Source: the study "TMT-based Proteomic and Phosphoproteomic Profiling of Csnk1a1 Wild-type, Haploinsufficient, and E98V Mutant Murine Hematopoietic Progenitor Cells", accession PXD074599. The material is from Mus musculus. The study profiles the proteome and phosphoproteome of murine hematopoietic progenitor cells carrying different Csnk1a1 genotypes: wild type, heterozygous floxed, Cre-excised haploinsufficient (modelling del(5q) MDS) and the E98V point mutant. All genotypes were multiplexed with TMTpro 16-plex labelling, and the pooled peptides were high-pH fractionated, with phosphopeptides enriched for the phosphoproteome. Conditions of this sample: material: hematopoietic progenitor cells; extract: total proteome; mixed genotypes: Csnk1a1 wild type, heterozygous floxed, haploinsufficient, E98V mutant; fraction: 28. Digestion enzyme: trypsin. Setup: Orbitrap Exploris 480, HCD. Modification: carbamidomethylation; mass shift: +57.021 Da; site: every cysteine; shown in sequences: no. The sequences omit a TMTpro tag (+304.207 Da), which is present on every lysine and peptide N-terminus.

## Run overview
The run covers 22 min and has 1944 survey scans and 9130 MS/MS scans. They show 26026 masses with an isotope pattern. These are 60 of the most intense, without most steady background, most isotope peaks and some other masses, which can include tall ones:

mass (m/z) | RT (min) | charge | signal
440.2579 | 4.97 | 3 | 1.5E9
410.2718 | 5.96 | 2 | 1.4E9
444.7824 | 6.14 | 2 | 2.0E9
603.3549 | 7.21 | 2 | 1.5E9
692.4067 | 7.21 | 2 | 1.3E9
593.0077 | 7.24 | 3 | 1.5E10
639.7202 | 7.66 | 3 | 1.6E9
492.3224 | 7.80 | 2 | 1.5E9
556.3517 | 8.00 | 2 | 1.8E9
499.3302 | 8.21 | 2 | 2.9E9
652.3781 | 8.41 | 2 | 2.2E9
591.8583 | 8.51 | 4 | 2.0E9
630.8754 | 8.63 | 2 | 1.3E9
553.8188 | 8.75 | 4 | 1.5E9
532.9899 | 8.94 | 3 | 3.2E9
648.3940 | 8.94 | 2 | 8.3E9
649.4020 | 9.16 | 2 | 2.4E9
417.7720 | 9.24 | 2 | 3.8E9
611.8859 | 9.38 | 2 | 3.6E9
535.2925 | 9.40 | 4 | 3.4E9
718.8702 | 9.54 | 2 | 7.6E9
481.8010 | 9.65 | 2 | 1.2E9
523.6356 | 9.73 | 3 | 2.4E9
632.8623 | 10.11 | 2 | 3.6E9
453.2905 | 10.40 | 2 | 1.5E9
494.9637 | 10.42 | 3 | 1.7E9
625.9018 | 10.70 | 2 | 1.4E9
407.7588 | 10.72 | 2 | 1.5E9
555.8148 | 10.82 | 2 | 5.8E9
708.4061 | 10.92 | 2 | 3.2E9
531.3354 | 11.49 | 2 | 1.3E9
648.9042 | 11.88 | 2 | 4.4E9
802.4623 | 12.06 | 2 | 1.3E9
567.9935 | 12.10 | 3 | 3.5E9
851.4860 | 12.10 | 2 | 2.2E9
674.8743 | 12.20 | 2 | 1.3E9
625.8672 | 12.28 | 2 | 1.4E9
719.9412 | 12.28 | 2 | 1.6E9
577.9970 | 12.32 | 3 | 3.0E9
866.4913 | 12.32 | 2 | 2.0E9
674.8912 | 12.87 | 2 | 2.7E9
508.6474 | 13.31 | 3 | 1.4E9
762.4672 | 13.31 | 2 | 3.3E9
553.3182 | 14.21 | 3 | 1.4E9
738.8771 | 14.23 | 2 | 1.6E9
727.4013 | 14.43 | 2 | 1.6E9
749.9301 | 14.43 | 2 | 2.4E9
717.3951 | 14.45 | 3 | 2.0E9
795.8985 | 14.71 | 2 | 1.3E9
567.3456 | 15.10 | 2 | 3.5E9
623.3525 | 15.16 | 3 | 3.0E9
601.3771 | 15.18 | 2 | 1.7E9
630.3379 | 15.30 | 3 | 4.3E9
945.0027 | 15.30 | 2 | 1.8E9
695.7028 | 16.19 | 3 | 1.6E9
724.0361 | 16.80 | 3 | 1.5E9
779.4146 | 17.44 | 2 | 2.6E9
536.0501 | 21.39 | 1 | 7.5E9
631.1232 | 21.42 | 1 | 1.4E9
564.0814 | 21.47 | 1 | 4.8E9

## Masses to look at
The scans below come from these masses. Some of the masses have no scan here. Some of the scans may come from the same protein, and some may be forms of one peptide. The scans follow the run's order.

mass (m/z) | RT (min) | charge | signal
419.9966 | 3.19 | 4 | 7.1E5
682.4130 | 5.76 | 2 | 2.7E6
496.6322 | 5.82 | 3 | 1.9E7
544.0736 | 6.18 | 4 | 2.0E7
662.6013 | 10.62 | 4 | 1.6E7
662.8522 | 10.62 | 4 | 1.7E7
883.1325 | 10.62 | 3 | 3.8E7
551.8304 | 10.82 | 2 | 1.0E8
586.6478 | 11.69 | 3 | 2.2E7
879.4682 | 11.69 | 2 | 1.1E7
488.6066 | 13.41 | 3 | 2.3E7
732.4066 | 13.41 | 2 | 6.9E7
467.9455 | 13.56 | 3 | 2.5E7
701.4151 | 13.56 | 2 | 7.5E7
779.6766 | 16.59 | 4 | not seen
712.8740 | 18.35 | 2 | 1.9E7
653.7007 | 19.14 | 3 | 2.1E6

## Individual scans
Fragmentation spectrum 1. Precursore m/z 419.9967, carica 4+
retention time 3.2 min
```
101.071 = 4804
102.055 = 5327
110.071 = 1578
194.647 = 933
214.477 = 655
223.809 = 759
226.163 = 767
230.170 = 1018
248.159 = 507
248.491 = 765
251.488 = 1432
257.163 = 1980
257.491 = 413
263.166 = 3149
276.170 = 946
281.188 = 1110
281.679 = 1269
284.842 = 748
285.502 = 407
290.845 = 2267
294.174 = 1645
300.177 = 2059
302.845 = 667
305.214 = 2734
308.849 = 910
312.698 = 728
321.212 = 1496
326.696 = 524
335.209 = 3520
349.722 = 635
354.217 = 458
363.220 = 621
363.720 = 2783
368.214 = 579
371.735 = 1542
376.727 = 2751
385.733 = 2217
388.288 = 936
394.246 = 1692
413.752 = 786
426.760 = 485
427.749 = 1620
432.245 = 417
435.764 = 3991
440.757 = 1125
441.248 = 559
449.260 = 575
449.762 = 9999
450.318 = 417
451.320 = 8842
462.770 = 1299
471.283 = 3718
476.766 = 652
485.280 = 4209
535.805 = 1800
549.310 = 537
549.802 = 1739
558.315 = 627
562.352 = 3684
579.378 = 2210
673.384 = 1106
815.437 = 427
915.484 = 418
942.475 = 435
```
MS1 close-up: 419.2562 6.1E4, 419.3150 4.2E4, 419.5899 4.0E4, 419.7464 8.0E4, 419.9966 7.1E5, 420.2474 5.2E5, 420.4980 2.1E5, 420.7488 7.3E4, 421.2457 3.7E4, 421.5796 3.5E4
Top candidate: RAHTQAEQK, 0.70
Annotation: imm(Q) 101.071, imm(E) 102.055, imm(H) 110.071, b3^3 223.809, y1^2 226.163, b4^3 257.491, y2-NH3^2 281.679, b5^3 300.177, intact tag 305.214, b3-NH3^2 326.696, b3^2 335.209, b4-H2O^2 376.727, b4^2 385.733, b5-H2O^2 440.757, b5-NH3^2 441.248, b5^2 449.762, y1 451.320, b6-NH3^2 476.766, b6^2 485.280, b7^2 549.802, y2-NH3 562.352, y2 579.378

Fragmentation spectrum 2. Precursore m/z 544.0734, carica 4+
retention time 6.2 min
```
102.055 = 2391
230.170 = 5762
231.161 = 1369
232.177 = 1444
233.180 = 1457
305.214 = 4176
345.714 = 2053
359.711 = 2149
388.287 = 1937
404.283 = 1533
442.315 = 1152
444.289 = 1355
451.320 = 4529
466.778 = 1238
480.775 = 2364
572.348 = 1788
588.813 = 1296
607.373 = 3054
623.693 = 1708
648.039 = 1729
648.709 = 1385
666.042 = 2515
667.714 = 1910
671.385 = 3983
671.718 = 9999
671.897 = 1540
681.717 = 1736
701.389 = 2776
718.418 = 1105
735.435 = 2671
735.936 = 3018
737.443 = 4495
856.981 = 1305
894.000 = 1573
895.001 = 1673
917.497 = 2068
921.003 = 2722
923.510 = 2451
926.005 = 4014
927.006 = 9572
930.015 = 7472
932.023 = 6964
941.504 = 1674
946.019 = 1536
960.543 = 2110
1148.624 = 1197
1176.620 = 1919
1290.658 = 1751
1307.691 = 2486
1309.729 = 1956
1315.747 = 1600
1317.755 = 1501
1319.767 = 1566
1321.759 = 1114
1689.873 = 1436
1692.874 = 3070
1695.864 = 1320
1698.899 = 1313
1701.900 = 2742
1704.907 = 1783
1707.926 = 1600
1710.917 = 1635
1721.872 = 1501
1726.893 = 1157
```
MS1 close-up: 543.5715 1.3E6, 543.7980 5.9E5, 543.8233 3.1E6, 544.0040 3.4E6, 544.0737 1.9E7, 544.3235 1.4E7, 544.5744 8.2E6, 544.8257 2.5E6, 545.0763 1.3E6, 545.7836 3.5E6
Top candidate: RQELESENKK, 0.99
Annotation: imm(E) 102.055, b1^2 231.161, intact tag 305.214, b3^2 359.711, y2^2 442.315, y1 451.320, b5^2 480.775, b2-NH3 572.348, b7^2 588.813, y5^2 607.373, y6^2 671.897, b3-NH3 701.389, b3 718.418, y9^2 856.981, b5 960.543, a7 1148.624, b7 1176.620, b8 1290.658

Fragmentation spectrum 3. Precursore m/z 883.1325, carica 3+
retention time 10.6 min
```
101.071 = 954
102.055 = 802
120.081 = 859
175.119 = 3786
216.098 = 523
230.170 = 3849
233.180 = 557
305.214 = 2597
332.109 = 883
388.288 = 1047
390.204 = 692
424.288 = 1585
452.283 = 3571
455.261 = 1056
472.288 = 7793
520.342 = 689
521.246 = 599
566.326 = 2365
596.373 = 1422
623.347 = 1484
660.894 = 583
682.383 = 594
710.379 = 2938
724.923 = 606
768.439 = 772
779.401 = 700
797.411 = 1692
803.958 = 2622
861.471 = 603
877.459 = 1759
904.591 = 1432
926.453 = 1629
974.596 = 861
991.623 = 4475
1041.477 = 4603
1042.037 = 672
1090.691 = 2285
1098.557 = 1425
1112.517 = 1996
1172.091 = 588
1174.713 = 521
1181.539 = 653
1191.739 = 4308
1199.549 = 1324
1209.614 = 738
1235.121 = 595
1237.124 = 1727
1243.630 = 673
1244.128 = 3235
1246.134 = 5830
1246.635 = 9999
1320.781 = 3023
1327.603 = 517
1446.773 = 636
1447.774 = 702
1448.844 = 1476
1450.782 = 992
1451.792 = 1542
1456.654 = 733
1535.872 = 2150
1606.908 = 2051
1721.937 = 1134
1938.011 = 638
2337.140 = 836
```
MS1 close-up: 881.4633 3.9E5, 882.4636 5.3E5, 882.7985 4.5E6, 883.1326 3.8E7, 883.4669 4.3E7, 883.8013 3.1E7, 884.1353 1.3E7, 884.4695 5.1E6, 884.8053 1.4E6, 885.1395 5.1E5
Top candidate: FNGSSEDASQETVSKPSLR, 0.99
Annotation: imm(Q) 101.071, imm(E) 102.055, imm(F) 120.081, y1 175.119, internal SQ 216.098, intact tag 305.214, internal SED 332.109, a1 424.288, b1 452.283, y4-NH3 455.261, y4 472.288, internal SK 520.342, b2 566.326, y8^2 596.373, b3 623.347, y9^2 660.894, a4 682.383, b4 710.379, y10^2 724.923, y11^2 768.439, b5-H2O 779.401, b5 797.411, y12^2 803.958, y13^2 861.471, p-NH3^3 877.459, y5 904.591, b6 926.453, y6-NH3 974.596, y6 991.623, b7 1041.477, y7 1090.691, y18^2 1098.557, b8 1112.517, b17-NH3^2 1172.091, y8-NH3 1174.713, b9-H2O 1181.539, y8 1191.739, b9 1199.549, y9 1320.781, b10 1327.603, y10 1448.844, b11 1456.654, y11 1535.872, y12 1606.908, y13 1721.937, y15 1938.011

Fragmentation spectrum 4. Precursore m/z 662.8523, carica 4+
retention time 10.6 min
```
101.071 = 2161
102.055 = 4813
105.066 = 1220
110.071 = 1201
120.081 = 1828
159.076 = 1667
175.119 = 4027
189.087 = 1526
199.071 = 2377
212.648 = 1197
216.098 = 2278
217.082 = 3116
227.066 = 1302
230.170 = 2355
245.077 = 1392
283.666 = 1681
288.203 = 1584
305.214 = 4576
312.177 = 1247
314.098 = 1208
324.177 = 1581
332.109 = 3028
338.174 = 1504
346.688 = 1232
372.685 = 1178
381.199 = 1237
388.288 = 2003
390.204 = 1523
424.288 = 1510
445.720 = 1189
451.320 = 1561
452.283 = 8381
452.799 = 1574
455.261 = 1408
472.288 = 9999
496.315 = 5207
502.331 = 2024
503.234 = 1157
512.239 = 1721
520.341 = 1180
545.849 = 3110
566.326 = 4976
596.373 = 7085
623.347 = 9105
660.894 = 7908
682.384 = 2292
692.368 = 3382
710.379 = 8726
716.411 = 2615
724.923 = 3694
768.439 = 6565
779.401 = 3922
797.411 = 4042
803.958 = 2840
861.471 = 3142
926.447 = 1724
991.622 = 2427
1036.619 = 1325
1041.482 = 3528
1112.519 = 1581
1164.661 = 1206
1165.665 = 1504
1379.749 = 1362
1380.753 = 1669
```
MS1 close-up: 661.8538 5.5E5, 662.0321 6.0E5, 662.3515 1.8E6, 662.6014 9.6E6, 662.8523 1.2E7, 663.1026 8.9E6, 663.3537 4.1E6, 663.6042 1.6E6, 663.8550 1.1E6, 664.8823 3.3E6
Top candidate: FNGSSEDASQETVSKPSLR as its M+1 isotope, 0.99
Annotation: imm(Q) 101.071, imm(E) 102.055, imm(F) 120.081, internal AS 159.076, y1 175.119, internal SE-CO 189.087, internal SE-H2O 199.071, internal SQ 216.098, internal SE 217.082, internal ED-H2O 227.066, internal ED 245.077, y2 288.203, intact tag 305.214, internal SED-H2O 314.098, internal SED 332.109, a1 424.288, b1 452.283, y5^2 452.799, y4-NH3 455.261, y4 472.288, y6^2 496.315, internal SK-H2O 502.331, internal SK 520.341, y7^2 545.849, b2 566.326, y8^2 596.373, b3 623.347, y9^2 660.894, a4 682.384, b4-H2O 692.368, b4 710.379, y10-NH3^2 716.411, y10^2 724.923, y11^2 768.439, b5-H2O 779.401, b5 797.411, y12^2 803.958, y13^2 861.471, b6 926.447, y6 991.622, b7 1041.482, b8 1112.519

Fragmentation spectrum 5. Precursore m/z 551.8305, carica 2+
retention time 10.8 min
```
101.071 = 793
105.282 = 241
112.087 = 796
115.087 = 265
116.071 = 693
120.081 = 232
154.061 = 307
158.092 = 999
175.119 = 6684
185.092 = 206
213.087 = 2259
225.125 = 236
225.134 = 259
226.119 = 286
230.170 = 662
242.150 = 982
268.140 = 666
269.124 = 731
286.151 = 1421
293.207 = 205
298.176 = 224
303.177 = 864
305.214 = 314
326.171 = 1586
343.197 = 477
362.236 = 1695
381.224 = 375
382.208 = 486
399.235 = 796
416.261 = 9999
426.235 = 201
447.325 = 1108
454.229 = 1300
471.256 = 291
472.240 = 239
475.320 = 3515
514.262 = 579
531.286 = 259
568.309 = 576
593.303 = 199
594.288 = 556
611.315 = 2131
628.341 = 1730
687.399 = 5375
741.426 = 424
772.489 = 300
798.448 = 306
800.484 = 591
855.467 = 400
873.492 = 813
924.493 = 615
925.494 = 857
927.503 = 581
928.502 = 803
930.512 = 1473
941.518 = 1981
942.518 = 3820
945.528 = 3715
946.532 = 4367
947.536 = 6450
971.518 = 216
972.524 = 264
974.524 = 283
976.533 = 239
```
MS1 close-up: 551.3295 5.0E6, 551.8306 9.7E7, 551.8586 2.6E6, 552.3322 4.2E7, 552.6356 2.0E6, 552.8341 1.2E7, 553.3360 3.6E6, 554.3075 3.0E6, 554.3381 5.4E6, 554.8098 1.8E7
Top candidate: GLPDLQR, 0.99
Annotation: imm(Q) 101.071, imm(R-NH3) 112.087, y1-NH3 158.092, y1 175.119, internal PD-CO 185.092, internal PD 213.087, internal LQ 242.150, y2-NH3 286.151, y2 303.177, intact tag 305.214, internal LPD 326.171, b1 362.236, y3-NH3 399.235, y3 416.261, a2 447.325, internal PDLQ 454.229, b2 475.320, y4-NH3 514.262, y4 531.286, y5-NH3 611.315, y5 628.341, b4 687.399, y6 741.426, a5 772.489, b5 800.484

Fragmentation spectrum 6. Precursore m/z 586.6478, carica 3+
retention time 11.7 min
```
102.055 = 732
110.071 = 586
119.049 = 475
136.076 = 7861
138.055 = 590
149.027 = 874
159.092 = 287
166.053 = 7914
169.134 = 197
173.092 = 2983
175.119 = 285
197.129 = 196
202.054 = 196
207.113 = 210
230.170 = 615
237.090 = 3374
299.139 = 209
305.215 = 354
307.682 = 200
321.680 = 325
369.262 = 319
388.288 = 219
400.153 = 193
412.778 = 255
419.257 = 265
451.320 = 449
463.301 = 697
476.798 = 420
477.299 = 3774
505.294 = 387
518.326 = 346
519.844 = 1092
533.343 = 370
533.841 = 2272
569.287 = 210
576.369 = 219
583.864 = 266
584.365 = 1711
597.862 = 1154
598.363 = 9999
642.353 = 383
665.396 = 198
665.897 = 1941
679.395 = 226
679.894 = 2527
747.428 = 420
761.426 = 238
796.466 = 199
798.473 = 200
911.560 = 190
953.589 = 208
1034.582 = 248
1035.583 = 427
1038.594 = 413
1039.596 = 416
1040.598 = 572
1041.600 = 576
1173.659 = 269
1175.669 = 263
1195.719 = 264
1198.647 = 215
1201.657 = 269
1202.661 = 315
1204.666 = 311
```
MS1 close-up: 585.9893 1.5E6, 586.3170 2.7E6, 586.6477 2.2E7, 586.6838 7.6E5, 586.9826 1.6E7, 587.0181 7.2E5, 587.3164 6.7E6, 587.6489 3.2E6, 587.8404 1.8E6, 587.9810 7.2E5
Top candidate: KSEIEYYAM(ox), 0.99
Annotation: imm(E) 102.055, imm(Y) 136.076, y1 166.053, y2-CH4SO 173.092, y2 237.090, intact tag 305.215, b1^2 369.262, y3 400.153, b2^2 412.778, b3^2 477.299, b4^2 533.841, b5^2 598.363, b6^2 679.894, b7^2 761.426, b3 953.589, b5 1195.719

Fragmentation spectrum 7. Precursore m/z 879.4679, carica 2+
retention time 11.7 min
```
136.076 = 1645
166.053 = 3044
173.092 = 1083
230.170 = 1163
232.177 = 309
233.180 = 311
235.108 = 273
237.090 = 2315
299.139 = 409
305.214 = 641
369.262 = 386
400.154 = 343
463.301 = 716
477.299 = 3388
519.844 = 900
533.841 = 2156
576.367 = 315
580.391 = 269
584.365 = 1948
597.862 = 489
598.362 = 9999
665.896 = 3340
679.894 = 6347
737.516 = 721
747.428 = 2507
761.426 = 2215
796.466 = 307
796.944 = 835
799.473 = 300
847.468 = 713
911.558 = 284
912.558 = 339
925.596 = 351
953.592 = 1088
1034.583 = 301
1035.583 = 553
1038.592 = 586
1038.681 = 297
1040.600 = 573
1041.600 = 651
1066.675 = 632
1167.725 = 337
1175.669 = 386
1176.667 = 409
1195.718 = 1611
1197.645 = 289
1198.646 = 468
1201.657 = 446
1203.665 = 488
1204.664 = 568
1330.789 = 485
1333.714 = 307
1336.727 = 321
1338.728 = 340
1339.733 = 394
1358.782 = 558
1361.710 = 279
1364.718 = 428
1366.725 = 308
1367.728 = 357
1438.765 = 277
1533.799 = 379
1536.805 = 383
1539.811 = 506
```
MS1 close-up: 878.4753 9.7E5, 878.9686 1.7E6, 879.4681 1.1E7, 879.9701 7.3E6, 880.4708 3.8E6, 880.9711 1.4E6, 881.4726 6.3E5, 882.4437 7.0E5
The same neutral mass as scan 6, at another charge and at about the same time. The peaks in common include that scan's b4^2, b5, b5^2, b6^2, b7^2, y1, y2 and y3.
Top candidate: KSEIEYYAM(ox), 0.99
Annotation: imm(Y) 136.076, y1 166.053, y2-CH4SO 173.092, internal YA 235.108, y2 237.090, intact tag 305.214, y3 400.154, b4^2 533.841, b5^2 598.362, b6^2 679.894, b1 737.516, b7^2 761.426, b8^2 796.944, p-CH4SO^2 847.468, a3 925.596, b3 953.592, a4 1038.681, b4 1066.675, a5 1167.725, b5 1195.718, a6 1330.789, b6 1358.782

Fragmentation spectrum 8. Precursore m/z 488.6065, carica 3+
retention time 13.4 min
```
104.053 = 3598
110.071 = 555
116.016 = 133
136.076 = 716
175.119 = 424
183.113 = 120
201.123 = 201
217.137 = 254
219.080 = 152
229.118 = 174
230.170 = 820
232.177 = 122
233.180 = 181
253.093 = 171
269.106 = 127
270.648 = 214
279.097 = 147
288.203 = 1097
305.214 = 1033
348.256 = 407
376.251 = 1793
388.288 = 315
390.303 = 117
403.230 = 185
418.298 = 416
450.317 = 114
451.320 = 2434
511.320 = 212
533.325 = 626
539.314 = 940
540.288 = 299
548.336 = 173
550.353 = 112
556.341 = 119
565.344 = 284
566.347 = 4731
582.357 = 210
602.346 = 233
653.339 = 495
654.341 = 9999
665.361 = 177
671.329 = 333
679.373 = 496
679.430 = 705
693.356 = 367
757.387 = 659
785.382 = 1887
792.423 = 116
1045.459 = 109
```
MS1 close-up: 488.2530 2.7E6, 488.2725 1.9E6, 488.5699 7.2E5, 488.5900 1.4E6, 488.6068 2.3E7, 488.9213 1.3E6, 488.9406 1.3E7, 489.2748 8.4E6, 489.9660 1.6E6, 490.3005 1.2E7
Top candidate: AYDMLDK, 0.99
Annotation: imm(M) 104.053, imm(Y) 136.076, internal LD-CO 201.123, internal LD 229.118, internal YD 279.097, intact tag 305.214, a1 348.256, b1 376.251, y1 451.320, a2 511.320, b2 539.314, y2-H2O 548.336, y2 566.347, b3 654.341, y3 679.430, a4 757.387, b4 785.382

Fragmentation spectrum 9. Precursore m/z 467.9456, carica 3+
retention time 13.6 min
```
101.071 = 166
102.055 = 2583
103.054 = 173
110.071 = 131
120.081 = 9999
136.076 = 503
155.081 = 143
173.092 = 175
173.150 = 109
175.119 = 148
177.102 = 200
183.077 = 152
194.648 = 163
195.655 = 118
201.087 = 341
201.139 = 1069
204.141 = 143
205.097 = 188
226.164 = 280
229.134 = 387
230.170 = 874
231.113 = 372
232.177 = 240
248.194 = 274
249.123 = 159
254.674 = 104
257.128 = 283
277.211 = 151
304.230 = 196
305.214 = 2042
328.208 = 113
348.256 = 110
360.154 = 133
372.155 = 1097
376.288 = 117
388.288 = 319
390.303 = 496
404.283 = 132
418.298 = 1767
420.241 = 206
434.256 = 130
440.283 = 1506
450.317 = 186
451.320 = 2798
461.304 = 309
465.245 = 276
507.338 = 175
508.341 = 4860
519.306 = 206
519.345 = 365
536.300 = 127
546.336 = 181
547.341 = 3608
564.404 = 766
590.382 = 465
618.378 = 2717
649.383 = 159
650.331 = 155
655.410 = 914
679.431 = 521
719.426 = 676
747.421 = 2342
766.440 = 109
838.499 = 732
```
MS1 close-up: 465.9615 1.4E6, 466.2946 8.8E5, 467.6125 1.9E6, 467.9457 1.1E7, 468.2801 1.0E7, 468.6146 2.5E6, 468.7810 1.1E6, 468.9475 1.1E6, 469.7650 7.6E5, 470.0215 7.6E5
Top candidate: LEAEFGK, 0.95
Annotation: imm(E) 102.055, imm(F) 120.081, internal EA-CO 173.092, internal FG-CO 177.102, internal EA-H2O 183.077, internal EA 201.087, internal FG 205.097, y1^2 226.164, y2^2 254.674, intact tag 305.214, y3^2 328.208, a1 390.303, b1 418.298, y1 451.320, y2 508.341, a2 519.345, b2 547.341, a3 590.382, b3 618.378, y3 655.410, a4 719.426, b4 747.421, y4-H2O 766.440

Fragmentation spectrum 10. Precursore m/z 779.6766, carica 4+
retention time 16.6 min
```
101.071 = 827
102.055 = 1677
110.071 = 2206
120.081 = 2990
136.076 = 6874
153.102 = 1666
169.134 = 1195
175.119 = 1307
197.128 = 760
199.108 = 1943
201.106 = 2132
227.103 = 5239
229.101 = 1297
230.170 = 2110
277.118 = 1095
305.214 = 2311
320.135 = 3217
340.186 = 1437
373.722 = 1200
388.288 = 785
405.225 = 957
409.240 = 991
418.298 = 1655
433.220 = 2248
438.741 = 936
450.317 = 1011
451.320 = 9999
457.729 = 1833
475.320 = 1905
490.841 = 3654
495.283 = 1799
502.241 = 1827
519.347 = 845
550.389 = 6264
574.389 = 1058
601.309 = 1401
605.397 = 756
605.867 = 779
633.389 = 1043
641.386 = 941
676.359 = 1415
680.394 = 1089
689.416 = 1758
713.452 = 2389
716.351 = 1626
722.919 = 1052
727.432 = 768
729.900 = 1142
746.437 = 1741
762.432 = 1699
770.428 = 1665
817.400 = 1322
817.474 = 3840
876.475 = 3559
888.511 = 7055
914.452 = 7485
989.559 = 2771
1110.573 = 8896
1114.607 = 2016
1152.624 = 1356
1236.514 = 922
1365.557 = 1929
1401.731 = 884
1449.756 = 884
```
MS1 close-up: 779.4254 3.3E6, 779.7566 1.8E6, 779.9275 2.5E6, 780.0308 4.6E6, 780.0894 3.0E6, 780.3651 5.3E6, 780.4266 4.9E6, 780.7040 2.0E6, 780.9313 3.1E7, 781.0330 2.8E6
Top candidate: LTNENLYFEELYADDPKK as its M+1 isotope, 0.99
Annotation: imm(E) 102.055, imm(F) 120.081, imm(Y) 136.076, intact tag 305.214, b1 418.298, y1 451.320, y3^2 490.841, b2 519.347, a3 605.397, y5^2 605.867, b3 633.389, y6^2 641.386, y7^2 722.919, b4 762.432, b5 876.475, b6 989.559, b7 1152.624

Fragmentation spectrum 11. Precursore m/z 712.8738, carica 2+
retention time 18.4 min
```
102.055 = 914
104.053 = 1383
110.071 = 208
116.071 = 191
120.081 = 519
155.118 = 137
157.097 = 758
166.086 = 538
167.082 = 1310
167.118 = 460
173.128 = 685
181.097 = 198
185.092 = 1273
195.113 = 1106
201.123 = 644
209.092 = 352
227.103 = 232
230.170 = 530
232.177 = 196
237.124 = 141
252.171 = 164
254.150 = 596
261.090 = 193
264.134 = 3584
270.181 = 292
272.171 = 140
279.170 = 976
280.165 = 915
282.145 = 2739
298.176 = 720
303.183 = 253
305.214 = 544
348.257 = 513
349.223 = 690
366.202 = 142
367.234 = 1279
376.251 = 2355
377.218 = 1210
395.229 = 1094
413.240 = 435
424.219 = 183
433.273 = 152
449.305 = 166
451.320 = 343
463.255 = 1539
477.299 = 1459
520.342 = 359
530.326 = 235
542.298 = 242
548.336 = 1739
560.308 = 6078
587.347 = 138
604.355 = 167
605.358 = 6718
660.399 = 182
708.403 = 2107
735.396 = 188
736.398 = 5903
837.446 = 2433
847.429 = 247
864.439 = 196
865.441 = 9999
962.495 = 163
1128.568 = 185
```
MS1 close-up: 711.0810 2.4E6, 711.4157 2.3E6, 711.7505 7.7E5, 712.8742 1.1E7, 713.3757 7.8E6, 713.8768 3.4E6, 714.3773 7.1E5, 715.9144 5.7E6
Top candidate: ATAGMEPPSLF, 0.99
Annotation: imm(E) 102.055, imm(M) 104.053, imm(F) 120.081, internal PS-CO 157.097, y1 166.086, internal PS-H2O 167.082, internal PP-CO 167.118, internal SL-CO 173.128, internal PS 185.092, internal PP 195.113, internal SL 201.123, internal EP-H2O 209.092, internal EP 227.103, internal ME 261.090, internal PPS-H2O 264.134, y2 279.170, internal PSL-H2O 280.165, internal PPS 282.145, internal PSL 298.176, intact tag 305.214, a1 348.257, y3 366.202, b1 376.251, internal PPSL 395.229, a2 449.305, y4 463.255, b2 477.299, a3 520.342, b3-H2O 530.326, y5-H2O 542.298, b3 548.336, y5 560.308, b4-H2O 587.347, b4 605.358, a5 708.403, b5 736.398, a6 837.446, b6-H2O 847.429, b6 865.441, b7 962.495, b9-H2O 1128.568

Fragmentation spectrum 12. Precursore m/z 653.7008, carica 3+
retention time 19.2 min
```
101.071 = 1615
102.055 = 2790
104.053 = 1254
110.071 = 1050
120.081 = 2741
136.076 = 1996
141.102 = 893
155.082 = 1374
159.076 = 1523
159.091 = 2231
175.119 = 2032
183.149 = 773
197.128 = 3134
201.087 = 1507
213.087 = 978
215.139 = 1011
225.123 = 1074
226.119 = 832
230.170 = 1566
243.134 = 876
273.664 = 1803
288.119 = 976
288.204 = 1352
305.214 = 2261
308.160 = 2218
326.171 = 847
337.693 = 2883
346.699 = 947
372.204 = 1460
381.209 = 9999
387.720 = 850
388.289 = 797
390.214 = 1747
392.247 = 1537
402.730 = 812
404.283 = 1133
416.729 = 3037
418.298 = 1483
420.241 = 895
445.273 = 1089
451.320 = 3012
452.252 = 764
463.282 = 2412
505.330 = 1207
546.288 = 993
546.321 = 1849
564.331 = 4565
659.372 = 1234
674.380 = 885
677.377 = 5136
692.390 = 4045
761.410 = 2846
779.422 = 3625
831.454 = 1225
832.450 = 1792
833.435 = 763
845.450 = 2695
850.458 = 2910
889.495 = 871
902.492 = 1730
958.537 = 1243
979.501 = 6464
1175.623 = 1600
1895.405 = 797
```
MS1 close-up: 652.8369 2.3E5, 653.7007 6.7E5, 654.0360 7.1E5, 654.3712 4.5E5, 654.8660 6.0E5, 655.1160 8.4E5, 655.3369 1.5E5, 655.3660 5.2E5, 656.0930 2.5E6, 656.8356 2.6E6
Top candidate: VTGDPGAVLWLEEIR, 0.99
Annotation: imm(E) 102.055, imm(W) 159.091, y1 175.119, y2 288.204, intact tag 305.214, b1 404.283, b2 505.330, y4 546.288, y5 659.372, b4 677.377, b6 831.454, y6 845.450, b7 902.492, y7 958.537

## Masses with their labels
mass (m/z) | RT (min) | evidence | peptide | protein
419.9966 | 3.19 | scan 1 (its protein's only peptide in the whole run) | RAHTQAEQK (uncertain) | Mlx, if the peptide is right (rests on one peptide)
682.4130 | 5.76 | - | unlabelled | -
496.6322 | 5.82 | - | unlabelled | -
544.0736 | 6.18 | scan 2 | RQELESENKK | Myo5a (or a close relative)
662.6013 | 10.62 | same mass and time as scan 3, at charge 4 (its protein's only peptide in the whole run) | FNGSSEDASQETVSKPSLR | Mcm6 (rests on one peptide)
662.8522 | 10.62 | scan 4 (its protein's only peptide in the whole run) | FNGSSEDASQETVSKPSLR as its M+1 isotope | Mcm6 (rests on one peptide)
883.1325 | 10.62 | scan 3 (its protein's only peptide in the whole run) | FNGSSEDASQETVSKPSLR | Mcm6 (rests on one peptide)
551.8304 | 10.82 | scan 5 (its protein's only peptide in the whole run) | GLPDLQR | Aacs (rests on one peptide)
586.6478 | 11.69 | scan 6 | KSEIEYYAM(ox) | Rpl30
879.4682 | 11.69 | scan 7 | KSEIEYYAM(ox) | Rpl30
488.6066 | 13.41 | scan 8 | AYDMLDK | Heatr1
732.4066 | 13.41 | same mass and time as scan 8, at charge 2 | AYDMLDK | Heatr1
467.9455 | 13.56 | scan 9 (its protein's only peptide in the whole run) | LEAEFGK | Scly (rests on one peptide)
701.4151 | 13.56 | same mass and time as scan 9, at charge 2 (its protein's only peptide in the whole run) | LEAEFGK | Scly (rests on one peptide)
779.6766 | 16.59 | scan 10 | LTNENLYFEELYADDPKK as its M+1 isotope | Myo5a
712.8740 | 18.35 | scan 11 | ATAGMEPPSLF | Nup50
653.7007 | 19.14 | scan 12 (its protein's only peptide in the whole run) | VTGDPGAVLWLEEIR | Iqgap3 (rests on one peptide)

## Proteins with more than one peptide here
- Scans 2 and 10: 2 peptides of Unconventional myosin-Va (Myo5a, Q99104). These scans cover residues 1208-1217 and 1381-1398 of its 1853 residues. 1 of the peptides could also come from a close relative.